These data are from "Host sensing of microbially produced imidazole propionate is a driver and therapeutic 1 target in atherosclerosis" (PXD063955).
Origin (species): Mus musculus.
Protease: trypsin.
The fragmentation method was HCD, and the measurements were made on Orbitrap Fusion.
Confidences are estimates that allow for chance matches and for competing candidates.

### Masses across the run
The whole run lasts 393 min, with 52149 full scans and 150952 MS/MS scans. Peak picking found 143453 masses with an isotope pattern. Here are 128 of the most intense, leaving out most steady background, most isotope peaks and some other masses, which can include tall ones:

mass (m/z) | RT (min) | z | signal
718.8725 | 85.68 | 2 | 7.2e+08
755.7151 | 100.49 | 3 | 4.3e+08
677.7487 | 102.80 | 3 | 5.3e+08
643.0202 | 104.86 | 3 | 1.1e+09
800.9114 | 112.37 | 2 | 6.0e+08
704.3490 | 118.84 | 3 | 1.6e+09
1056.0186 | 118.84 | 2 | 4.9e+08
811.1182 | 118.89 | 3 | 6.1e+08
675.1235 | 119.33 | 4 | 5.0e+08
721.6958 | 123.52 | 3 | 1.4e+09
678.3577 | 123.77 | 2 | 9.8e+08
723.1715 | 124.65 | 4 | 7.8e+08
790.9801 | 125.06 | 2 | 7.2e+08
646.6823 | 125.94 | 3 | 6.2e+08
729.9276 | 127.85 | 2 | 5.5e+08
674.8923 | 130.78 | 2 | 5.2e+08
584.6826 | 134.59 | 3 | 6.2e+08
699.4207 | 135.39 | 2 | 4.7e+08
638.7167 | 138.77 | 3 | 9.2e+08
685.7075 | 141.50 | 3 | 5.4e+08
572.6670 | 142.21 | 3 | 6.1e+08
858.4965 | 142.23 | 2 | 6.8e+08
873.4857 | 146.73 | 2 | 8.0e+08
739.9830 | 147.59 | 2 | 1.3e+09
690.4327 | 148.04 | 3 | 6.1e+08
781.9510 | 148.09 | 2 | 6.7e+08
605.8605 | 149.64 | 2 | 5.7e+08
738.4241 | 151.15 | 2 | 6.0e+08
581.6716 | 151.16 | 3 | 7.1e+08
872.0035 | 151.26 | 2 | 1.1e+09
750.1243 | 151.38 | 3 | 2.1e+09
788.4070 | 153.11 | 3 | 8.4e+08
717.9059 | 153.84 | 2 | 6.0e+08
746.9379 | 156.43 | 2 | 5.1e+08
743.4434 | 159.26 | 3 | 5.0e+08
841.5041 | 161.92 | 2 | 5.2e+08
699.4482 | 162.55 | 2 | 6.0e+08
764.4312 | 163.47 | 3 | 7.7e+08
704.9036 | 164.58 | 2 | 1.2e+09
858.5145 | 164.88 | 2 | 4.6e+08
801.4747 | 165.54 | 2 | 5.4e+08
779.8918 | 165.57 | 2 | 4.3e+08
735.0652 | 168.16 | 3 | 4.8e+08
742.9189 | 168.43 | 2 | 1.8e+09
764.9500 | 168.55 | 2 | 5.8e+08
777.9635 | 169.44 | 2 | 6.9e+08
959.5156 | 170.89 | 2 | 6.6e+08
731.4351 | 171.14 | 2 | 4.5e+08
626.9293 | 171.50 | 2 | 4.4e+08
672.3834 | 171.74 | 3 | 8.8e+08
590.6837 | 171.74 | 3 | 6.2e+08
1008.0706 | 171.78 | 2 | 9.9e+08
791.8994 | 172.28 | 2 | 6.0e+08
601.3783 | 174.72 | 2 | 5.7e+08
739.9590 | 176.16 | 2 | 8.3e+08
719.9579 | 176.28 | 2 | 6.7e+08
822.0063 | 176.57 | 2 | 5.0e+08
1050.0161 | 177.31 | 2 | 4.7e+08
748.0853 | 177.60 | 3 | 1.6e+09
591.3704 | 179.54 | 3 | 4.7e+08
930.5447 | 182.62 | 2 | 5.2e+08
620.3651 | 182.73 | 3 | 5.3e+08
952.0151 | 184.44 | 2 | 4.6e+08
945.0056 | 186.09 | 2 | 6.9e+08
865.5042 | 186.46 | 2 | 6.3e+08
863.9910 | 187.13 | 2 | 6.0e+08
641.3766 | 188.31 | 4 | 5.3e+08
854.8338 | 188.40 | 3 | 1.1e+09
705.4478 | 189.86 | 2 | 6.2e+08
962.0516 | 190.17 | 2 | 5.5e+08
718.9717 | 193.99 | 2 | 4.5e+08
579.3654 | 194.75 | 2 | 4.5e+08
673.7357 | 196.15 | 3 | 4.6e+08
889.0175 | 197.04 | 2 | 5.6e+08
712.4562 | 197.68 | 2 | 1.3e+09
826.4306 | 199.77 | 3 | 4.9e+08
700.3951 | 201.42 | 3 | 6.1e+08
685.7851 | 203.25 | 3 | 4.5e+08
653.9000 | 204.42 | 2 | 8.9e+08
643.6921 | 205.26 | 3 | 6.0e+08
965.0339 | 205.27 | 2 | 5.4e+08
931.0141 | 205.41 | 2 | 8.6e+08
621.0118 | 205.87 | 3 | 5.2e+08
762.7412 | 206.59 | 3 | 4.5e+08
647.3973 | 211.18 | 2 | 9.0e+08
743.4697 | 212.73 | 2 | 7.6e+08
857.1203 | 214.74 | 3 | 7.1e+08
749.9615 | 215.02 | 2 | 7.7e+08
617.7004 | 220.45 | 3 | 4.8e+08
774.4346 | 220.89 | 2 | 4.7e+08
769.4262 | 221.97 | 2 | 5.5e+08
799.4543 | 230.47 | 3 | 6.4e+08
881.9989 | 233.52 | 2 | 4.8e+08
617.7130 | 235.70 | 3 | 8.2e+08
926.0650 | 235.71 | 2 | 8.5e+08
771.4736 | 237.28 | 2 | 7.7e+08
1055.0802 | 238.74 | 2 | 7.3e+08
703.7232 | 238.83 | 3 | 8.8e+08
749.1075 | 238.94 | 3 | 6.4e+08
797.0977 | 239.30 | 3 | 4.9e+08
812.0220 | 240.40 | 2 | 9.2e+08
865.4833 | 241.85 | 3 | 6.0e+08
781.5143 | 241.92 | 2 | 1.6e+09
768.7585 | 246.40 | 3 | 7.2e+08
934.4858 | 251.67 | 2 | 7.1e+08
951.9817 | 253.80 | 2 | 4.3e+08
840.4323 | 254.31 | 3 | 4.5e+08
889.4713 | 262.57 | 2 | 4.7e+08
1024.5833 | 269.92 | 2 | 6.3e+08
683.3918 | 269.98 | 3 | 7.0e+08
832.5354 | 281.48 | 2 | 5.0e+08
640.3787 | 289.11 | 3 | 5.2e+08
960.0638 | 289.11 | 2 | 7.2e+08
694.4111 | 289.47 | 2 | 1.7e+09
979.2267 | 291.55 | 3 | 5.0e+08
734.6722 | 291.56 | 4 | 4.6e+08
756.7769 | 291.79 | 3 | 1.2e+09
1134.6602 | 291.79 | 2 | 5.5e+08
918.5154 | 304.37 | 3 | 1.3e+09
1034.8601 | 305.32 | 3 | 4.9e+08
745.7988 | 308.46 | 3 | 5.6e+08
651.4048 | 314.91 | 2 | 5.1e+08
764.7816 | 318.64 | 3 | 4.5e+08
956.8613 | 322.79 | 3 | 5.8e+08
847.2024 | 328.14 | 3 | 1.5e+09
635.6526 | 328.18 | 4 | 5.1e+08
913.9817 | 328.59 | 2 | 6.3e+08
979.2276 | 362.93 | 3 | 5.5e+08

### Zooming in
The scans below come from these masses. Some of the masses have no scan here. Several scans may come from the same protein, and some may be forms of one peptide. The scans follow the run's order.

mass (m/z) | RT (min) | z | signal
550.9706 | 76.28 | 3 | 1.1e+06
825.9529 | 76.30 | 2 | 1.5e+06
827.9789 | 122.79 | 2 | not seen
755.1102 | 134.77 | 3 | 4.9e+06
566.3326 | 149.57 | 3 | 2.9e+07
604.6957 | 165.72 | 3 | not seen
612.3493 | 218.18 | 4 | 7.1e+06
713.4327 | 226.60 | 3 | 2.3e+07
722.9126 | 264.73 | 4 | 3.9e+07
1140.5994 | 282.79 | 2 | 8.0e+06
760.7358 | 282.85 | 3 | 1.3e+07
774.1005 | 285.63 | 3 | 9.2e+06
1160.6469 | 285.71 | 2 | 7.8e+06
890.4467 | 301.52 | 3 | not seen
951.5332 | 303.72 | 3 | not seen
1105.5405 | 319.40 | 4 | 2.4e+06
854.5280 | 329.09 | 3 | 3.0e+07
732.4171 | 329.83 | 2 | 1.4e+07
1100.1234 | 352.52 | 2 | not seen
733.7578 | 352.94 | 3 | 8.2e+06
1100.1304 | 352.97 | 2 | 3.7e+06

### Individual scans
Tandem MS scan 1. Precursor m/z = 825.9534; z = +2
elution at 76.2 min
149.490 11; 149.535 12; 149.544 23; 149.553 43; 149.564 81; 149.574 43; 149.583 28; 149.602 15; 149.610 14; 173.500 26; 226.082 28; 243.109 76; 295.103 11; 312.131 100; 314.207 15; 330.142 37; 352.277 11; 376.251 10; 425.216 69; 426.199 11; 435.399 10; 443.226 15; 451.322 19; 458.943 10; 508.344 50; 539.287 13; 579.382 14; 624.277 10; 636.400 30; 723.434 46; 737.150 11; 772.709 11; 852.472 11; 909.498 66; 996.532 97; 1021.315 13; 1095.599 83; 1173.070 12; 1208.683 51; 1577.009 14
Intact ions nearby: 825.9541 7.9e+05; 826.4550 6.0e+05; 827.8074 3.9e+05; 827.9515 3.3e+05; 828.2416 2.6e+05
Putative peptide: NQSIIVSGESGAGK[+304.2071]
How sure: confident, 99%
Could also be: none found
Source protein: Unconventional myosin-Va (Myo5a, Q99104) (or a close relative)
Ions assigned: 226.08 b2-17, 243.11 b2, 312.13 b3-18, 314.21 internal-SII, 330.14 b3, 425.22 b4-18, 426.20 b4-17, 443.23 b4, 451.32 y1, 508.34 y2, 539.29 b5-17, 579.38 y3, 636.40 y4, 723.43 y5, 852.47 y6, 909.50 y7, 996.53 y8, 1095.60 y9, 1208.68 y10

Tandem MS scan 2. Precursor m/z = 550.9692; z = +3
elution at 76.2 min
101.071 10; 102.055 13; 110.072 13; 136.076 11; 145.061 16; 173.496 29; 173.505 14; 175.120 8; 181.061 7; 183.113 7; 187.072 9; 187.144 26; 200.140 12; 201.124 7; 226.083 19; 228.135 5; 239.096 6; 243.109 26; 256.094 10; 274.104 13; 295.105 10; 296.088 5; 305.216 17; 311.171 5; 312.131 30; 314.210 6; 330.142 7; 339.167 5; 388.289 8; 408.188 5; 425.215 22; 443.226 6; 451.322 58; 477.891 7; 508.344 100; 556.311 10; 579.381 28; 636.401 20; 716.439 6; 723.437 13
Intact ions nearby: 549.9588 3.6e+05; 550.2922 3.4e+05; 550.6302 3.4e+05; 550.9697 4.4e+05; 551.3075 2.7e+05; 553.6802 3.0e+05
Same neutral mass as scan 1, at another charge and at about the same time. Shared peaks include scan 1's b2, b3, b4, y1, y2, y3, y4 and y5.
Putative peptide: NQSIIVSGESGAGK[+304.2071]
How sure: confident, 99%
Could also be: none found
Source protein: Unconventional myosin-Va (Myo5a, Q99104) (or a close relative)
Ions assigned: 101.07 immonium Q, 102.06 immonium E, 145.06 internal-SG, 183.11 internal-SI-18, 187.07 internal-GE, 201.12 internal-SI, 226.08 b2-17, 243.11 b2, 256.09 internal-SGE-18, 274.10 internal-SGE, 305.22 whole tag, 312.13 b3-18, 314.21 internal-SII, 330.14 b3, 425.22 b4-18, 443.23 b4, 451.32 y1, 508.34 y2, 556.31 b5, 579.38 y3, 636.40 y4, 723.44 y5

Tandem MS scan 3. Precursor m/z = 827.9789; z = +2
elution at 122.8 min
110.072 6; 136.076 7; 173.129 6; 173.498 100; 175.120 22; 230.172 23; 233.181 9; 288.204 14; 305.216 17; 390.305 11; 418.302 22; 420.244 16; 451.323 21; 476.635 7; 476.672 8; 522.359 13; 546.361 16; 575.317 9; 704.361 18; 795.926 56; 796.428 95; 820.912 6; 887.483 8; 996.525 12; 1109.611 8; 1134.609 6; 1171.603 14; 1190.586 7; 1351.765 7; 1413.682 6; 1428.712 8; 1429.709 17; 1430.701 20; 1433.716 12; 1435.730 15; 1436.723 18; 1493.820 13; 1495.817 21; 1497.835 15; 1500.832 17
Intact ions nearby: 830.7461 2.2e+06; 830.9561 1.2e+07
Putative peptide: [+304.2071]-LQLSEEEAK[+304.2071]
How sure: fairly confident, 90%
Could also be: none found
Source protein: Unconventional myosin-Va (Myo5a, Q99104)
Ions assigned: 305.22 whole tag, 390.31 a1, 418.30 b1, 451.32 y1, 522.36 y2, 546.36 b2, 996.53 y6, 1109.61 y7

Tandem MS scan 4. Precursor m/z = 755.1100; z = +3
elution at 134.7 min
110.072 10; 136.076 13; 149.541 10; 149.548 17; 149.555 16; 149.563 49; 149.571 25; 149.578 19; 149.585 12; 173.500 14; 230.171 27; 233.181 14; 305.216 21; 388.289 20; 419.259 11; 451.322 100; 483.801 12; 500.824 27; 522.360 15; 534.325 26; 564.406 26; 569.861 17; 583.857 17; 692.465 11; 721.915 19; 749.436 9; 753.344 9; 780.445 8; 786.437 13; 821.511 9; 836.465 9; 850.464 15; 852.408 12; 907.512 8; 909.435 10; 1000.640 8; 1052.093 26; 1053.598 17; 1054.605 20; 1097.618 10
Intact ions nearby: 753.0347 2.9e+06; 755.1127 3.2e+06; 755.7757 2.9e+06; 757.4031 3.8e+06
Putative peptide: [+304.2071]-NK[+304.2071]DTVFEEQIK[+304.2071]
How sure: confident, 99%
Could also be: none found
Source protein: Unconventional myosin-Va (Myo5a, Q99104)
Ions assigned: 305.22 whole tag, 419.26 b1, 451.32 y1, 483.80 b3^2+, 534.33 b4^2+, 564.41 y2, 583.86 b5^2+, 692.47 y3, 721.92 b7^2+, 749.44 parent-17^3+, 786.44 b8^2+, 821.51 y4, 850.46 b9^2+, 1097.62 y6

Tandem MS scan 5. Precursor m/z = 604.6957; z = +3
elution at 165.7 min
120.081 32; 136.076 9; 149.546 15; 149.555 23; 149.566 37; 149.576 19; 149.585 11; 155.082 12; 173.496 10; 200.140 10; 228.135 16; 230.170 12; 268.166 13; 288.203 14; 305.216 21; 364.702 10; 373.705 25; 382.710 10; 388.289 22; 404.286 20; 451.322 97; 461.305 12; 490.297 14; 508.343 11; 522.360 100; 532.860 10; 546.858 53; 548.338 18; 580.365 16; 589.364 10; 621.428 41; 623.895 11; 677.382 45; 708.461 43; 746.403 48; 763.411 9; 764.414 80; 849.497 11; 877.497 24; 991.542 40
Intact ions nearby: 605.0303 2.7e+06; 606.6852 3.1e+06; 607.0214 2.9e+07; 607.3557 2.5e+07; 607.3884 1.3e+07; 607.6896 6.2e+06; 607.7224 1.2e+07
Putative peptide: [+304.2071]-VGSESLNLSVAK[+304.2071]
How sure: confident, 99%
Could also be: none found
Source protein: DNA-directed RNA polymerase I subunit RPA49 (Polr1e, Q8K202)
Ions assigned: 200.14 internal-LN-28, 228.14 internal-LN, 305.22 whole tag, 404.29 b1, 451.32 y1, 461.31 b2, 522.36 y2, 548.34 b3, 621.43 y3, 677.38 b4, 708.46 y4, 746.40 b5-18, 764.41 b5, 877.50 b6, 991.54 b7

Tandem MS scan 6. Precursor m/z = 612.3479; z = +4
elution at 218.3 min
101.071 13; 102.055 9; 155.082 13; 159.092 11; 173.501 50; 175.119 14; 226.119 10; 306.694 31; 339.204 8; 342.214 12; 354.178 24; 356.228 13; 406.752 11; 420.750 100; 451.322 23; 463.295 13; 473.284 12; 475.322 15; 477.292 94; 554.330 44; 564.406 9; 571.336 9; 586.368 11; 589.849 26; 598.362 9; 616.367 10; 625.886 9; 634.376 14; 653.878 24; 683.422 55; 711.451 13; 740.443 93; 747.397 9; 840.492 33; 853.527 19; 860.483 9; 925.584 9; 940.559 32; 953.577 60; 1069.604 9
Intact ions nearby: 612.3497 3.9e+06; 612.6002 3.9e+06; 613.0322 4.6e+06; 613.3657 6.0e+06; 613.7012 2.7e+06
Putative peptide: [+304.2071]-GIHVEIPGAQAESLGPLQVAR
How sure: confident, 99%
Could also be: none found
Source protein: Electron transfer flavoprotein subunit beta (Etfb, Q9DCW4)
Ions assigned: 101.07 immonium Q, 102.06 immonium E, 155.08 internal-PG, 175.12 y1, 226.12 internal-PGA, 306.69 b3^2+, 339.20 internal-PLQ, 342.21 y6^2+, 354.18 internal-PGAQ, 356.23 b4^2+, 420.75 b5^2+, 473.28 y4, 475.32 b2, 477.29 b6^2+, 554.33 b8^2+, 586.37 y5, 589.85 b9^2+, 653.88 b10^2+, 683.42 y6, 711.45 b4, 740.44 y7, 840.49 b5, 853.53 y8, 925.58 a6, 940.56 y9, 953.58 b6, 1069.60 y10

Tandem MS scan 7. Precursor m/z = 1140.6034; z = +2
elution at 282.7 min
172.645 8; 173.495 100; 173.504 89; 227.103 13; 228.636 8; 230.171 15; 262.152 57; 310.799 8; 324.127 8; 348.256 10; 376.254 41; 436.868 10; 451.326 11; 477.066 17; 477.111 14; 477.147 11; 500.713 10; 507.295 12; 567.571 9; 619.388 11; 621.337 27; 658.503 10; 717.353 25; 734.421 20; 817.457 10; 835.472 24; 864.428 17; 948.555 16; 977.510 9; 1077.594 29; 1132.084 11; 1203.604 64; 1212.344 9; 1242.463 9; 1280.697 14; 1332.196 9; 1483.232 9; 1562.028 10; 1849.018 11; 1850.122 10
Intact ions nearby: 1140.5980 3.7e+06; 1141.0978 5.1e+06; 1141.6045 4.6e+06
Putative peptide: [+304.2071]-AMNLTLEPEIFPAATDSR
How sure: confident, 99%
Could also be: none found
Source protein: Aminoacylase-1 (Acy1, Q99JW2)
Ions assigned: 227.10 internal-EP, 262.15 y2, 348.26 a1, 376.25 b1, 507.30 b2, 621.34 b3, 717.35 y7, 734.42 b4, 817.46 b5-18, 835.47 b5, 864.43 y8, 948.56 b6, 977.51 y9, 1077.59 b7, 1132.08 parent-17^2+, 1203.60 y11

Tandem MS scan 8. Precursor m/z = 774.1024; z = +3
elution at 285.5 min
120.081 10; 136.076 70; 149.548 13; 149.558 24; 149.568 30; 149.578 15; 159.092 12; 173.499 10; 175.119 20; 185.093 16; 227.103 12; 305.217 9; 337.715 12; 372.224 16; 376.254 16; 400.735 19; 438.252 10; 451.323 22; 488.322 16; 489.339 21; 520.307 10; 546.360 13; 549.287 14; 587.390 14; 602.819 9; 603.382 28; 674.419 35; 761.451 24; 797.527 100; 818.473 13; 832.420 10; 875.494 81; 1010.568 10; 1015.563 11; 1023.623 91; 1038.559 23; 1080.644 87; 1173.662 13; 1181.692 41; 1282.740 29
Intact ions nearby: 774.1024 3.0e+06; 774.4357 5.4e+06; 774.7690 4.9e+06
Putative peptide: [+304.2071]-ALGGASGGYTTGPEPLVSLLR
How sure: confident, 99%
Could also be: none found
Source protein: 2-amino-3-ketobutyrate coenzyme A ligase, mitochondrial (Gcat, O88986)
Ions assigned: 136.08 immonium Y, 175.12 y1, 227.10 internal-PE, 305.22 whole tag, 376.25 b1, 488.32 y4, 489.34 b2, 546.36 b3, 587.39 y5, 603.38 b4, 674.42 b5, 761.45 b6, 797.53 y7, 818.47 b7, 875.49 b8, 1010.57 a9, 1023.62 y9, 1038.56 b9, 1080.64 y10, 1181.69 y11, 1282.74 y12

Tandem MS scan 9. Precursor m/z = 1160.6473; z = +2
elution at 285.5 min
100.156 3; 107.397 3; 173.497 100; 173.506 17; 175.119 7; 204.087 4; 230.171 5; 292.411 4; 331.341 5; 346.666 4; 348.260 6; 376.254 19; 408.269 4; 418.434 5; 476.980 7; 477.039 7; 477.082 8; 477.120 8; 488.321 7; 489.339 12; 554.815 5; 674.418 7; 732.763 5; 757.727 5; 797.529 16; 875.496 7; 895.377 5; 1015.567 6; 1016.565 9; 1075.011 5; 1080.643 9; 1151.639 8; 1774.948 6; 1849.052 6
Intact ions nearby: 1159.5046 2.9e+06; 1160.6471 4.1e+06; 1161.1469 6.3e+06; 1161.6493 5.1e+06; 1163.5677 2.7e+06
The same neutral mass as scan 8, at another charge and at about the same time. Recurring here: scan 8's b1, b2, b5, b8, y1, y4, y7 and y10.
Putative peptide: [+304.2071]-ALGGASGGYTTGPEPLVSLLR
How sure: fairly confident, 90%
Could also be: none found
Source protein: 2-amino-3-ketobutyrate coenzyme A ligase, mitochondrial (Gcat, O88986)
Ions assigned: 175.12 y1, 348.26 a1, 376.25 b1, 488.32 y4, 489.34 b2, 674.42 b5, 797.53 y7, 875.50 b8, 1080.64 y10, 1151.64 parent-18^2+, 1774.95 y18

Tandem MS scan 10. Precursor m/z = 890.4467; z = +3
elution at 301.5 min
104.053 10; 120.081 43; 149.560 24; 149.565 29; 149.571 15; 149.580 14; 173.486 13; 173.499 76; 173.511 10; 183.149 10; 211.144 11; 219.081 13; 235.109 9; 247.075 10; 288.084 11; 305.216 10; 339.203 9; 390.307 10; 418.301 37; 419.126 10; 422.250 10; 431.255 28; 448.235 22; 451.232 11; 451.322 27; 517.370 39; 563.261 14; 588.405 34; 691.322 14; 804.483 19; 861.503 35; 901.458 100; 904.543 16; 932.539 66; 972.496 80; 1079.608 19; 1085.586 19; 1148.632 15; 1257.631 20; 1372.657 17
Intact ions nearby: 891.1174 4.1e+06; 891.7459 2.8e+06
Putative peptide: [+304.2071]-LVATDGAFSMDGDIAPLQDIC[+57.0215]R
How sure: confident, 99%
Could also be: none found
Source protein: 2-amino-3-ketobutyrate coenzyme A ligase, mitochondrial (Gcat, O88986)
Ions assigned: 104.05 immonium M, 120.08 immonium F, 183.15 internal-PL-28, 211.14 internal-PL, 219.08 internal-SM, 235.11 internal-FS, 247.08 internal-MD, 288.08 internal-DGD, 305.22 whole tag, 339.20 internal-PLQ, 390.31 a1, 418.30 b1, 419.13 internal-MDGD, 448.24 y3, 451.23 y7^2+, 517.37 b2, 563.26 y4, 588.41 b3, 691.32 y5, 804.48 b5, 861.50 b6, 901.46 y7, 904.54 a7, 932.54 b7, 972.50 y8, 1079.61 b8, 1085.59 y9, 1148.63 b9-18, 1257.63 y11, 1372.66 y12

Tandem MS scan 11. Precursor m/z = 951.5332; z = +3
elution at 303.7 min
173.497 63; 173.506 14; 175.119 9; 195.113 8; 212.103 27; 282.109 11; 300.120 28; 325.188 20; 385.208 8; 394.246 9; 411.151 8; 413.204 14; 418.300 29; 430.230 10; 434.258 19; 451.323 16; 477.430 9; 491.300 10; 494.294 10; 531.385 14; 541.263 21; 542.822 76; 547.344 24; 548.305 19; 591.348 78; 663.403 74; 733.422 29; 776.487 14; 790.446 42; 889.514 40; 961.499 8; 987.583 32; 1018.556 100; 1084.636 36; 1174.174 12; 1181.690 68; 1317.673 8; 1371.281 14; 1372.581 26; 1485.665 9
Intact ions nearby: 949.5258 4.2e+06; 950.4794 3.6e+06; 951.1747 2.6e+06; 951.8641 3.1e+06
Putative peptide: [+304.2071]-EIWGVEPSDLQIPPPNLPK[+304.2071]D
How sure: confident, 99%
Could also be: none found
Source protein: Glycogen phosphorylase, brain form (Pygb, Q8CI94)
Ions assigned: 195.11 internal-PP, 212.10 internal-PN, 282.11 internal-PSD-18, 300.12 internal-PSD, 325.19 internal-PNL, 413.20 internal-VEPS, 434.26 b1, 494.29 y6^2+, 541.26 internal-PSDLQ, 542.82 y7^2+, 547.34 b2, 591.35 y8^2+, 663.40 y3, 733.42 b3, 776.49 y4, 790.45 b4, 889.51 b5, 987.58 y6, 1018.56 b6, 1084.64 y7, 1181.69 y8, 1317.67 b9

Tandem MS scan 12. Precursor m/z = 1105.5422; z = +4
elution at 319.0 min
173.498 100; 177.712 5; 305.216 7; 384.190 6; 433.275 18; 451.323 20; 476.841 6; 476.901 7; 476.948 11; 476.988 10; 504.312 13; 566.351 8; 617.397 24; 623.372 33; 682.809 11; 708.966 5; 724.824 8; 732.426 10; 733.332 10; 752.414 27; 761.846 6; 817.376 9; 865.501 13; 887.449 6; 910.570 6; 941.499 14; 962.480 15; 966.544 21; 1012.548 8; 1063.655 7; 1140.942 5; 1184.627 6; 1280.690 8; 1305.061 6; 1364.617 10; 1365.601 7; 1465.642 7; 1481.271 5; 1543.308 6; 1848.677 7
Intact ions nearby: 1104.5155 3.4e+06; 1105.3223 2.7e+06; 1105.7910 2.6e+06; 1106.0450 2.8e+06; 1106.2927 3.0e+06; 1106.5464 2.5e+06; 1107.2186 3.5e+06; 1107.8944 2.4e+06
Putative peptide: [+304.2071]-QAIDDDC[+57.0215]NQTGQMTAGLLDWPQGTFASQVTLEGDK[+304.2071]
How sure: fairly confident, 90%
Could also be: none found
Source protein: Electron transfer flavoprotein subunit beta (Etfb, Q9DCW4)
Ions assigned: 305.22 whole tag, 384.19 internal-PQGT, 433.28 b1, 451.32 y1, 504.31 b2, 566.35 y2, 617.40 b3, 623.37 y3, 732.43 b4, 752.41 y4, 865.50 y5, 941.50 y15^2+, 962.48 b6, 966.54 y6, 1364.62 b9

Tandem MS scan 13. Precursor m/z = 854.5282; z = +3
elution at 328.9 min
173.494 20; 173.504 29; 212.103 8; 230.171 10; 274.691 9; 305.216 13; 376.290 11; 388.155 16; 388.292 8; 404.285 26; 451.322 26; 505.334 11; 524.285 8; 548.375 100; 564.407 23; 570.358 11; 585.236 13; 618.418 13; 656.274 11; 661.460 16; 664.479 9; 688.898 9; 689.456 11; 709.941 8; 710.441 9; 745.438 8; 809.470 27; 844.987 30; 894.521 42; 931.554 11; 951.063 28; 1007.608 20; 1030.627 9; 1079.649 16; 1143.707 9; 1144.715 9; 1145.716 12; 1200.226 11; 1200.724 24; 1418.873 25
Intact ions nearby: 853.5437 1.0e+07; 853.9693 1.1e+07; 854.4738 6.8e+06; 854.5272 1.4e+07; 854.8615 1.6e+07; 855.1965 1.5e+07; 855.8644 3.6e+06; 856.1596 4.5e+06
Putative peptide: no reliable match

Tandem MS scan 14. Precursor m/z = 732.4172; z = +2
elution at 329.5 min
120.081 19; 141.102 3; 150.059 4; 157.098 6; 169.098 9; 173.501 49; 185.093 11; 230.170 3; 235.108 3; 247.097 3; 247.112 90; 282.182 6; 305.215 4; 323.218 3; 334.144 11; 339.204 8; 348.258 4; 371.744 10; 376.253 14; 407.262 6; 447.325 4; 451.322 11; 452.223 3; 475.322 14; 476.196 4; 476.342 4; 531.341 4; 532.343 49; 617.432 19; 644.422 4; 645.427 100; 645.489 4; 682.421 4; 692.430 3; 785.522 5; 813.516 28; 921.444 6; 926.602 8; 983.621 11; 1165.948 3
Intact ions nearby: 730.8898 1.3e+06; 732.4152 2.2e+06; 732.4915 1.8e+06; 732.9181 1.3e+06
Putative peptide: [+304.2071]-AVGIPALGFSPM
How sure: confident, 99%
Could also be: none found
Source protein: Aminoacylase-1 (Acy1, Q99JW2)
Ions assigned: 120.08 immonium F, 141.10 internal-PA-28, 150.06 y1, 157.10 internal-VG, 169.10 internal-PA, 185.09 internal-SP, 235.11 internal-FS, 247.11 y2, 282.18 internal-IPA, 305.22 whole tag, 334.14 y3, 339.20 internal-GIPA, 348.26 a1, 376.25 b1, 447.33 a2, 475.32 b2, 532.34 b3, 617.43 a4, 645.43 b4, 785.52 a6, 813.52 b6, 926.60 b7, 983.62 b8

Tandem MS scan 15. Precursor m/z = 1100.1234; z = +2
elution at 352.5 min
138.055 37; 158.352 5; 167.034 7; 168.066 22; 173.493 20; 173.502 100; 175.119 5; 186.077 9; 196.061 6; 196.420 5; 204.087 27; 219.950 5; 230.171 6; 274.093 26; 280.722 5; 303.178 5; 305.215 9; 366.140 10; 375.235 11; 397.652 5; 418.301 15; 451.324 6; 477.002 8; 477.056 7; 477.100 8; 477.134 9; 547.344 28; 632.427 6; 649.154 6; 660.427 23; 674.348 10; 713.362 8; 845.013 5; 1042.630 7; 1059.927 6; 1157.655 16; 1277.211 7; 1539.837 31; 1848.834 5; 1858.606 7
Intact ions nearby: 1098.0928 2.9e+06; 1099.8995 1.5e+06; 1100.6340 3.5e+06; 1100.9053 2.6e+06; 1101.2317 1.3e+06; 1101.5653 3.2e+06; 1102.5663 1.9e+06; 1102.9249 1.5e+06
Putative peptide: [+304.2071]-IEIPGLDVSALLPSDLSR
How sure: fairly confident, 90%
Could also be: none found
Source protein: Carbonic anhydrase 9 (Ca9, Q8VHB5)
Ions assigned: 175.12 y1, 305.22 whole tag, 375.24 y3, 418.30 b1, 547.34 b2, 632.43 a3, 660.43 b3, 674.35 y6, 1157.66 y11, 1539.84 y15

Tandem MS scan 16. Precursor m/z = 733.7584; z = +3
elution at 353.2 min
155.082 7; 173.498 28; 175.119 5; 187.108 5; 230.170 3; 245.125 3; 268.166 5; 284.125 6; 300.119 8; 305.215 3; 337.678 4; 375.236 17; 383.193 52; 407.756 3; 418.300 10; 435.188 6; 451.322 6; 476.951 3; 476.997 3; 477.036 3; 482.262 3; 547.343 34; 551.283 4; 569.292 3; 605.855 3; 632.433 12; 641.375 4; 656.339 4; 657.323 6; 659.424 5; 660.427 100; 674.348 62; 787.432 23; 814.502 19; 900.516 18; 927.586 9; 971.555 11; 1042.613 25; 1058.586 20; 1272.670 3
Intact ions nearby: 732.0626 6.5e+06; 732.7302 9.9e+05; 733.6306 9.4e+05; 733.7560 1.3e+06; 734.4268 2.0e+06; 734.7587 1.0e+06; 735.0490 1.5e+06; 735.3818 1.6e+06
Same neutral mass as scan 15, at another charge. Recurring here: scan 15's b1, b2, b3, y1, y3 and y6.
Putative peptide: [+304.2071]-IEIPGLDVSALLPSDLSR
How sure: confident, 99%
Could also be: none found
Source protein: Carbonic anhydrase 9 (Ca9, Q8VHB5)
Ions assigned: 155.08 internal-PG, 175.12 y1, 187.11 internal-VS, 245.13 y2-17, 268.17 internal-IPG, 300.12 internal-PSD, 305.22 whole tag, 337.68 y6^2+, 375.24 y3, 383.19 internal-PGLD, 418.30 b1, 482.26 internal-PGLDV, 547.34 b2, 569.29 internal-PGLDVS, 632.43 a3, 656.34 y6-18, 657.32 y6-17, 660.43 b3, 674.35 y6, 787.43 y7, 814.50 b5, 900.52 y8, 927.59 b6, 971.56 y9, 1042.61 b7, 1058.59 y10

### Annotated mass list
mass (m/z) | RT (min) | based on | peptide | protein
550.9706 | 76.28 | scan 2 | NQSIIVSGESGAGK[+304.2071] | Myo5a (or a close relative)
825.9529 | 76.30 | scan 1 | NQSIIVSGESGAGK[+304.2071] | Myo5a (or a close relative)
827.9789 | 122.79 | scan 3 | [+304.2071]-LQLSEEEAK[+304.2071] | Myo5a
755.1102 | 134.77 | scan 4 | [+304.2071]-NK[+304.2071]DTVFEEQIK[+304.2071] | Myo5a
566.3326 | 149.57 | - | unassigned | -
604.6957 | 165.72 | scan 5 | [+304.2071]-VGSESLNLSVAK[+304.2071] | Polr1e
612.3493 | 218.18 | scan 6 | [+304.2071]-GIHVEIPGAQAESLGPLQVAR | Etfb
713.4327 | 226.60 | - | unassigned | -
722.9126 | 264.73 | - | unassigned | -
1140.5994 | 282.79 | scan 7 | [+304.2071]-AMNLTLEPEIFPAATDSR | Acy1
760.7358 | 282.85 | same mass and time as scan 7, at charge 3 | [+304.2071]-AMNLTLEPEIFPAATDSR | Acy1
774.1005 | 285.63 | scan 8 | [+304.2071]-ALGGASGGYTTGPEPLVSLLR | Gcat
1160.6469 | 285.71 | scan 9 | [+304.2071]-ALGGASGGYTTGPEPLVSLLR | Gcat
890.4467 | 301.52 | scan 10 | [+304.2071]-LVATDGAFSMDGDIAPLQDIC[+57.0215]R | Gcat
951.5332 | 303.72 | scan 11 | [+304.2071]-EIWGVEPSDLQIPPPNLPK[+304.2071]D | Pygb
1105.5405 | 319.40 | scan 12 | [+304.2071]-QAIDDDC[+57.0215]NQTGQMTAGLLDWPQGTFASQVTLEGDK[+304.2071] | Etfb
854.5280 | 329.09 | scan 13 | unassigned | -
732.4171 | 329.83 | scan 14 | [+304.2071]-AVGIPALGFSPM | Acy1
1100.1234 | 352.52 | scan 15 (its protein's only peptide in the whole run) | [+304.2071]-IEIPGLDVSALLPSDLSR | Ca9 (rests on one peptide)
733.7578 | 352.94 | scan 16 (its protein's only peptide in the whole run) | [+304.2071]-IEIPGLDVSALLPSDLSR | Ca9 (rests on one peptide)
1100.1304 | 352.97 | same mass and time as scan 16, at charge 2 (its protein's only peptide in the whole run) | [+304.2071]-IEIPGLDVSALLPSDLSR | Ca9 (rests on one peptide)

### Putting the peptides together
- Scans 1, 2, 3 and 4: 3 peptides of Unconventional myosin-Va (Myo5a, Q99104). These scans cover residues 156-169, 568-578 and 971-979 of its 1853 residues. 1 of the peptides could also come from a close relative.
- Scans 6 and 12: 2 peptides of Electron transfer flavoprotein subunit beta (Etfb, Q9DCW4). These scans cover residues 86-106 and 125-159 of its 255 residues.
- Scans 7 and 14: 2 peptides of Aminoacylase-1 (Acy1, Q99JW2). These scans cover residues 333-350 and 354-365 of its 408 residues.
- Scans 8, 9 and 10: 2 peptides of 2-amino-3-ketobutyrate coenzyme A ligase, mitochondrial (Gcat, O88986). These scans cover residues 195-216 and 263-283 of its 416 residues.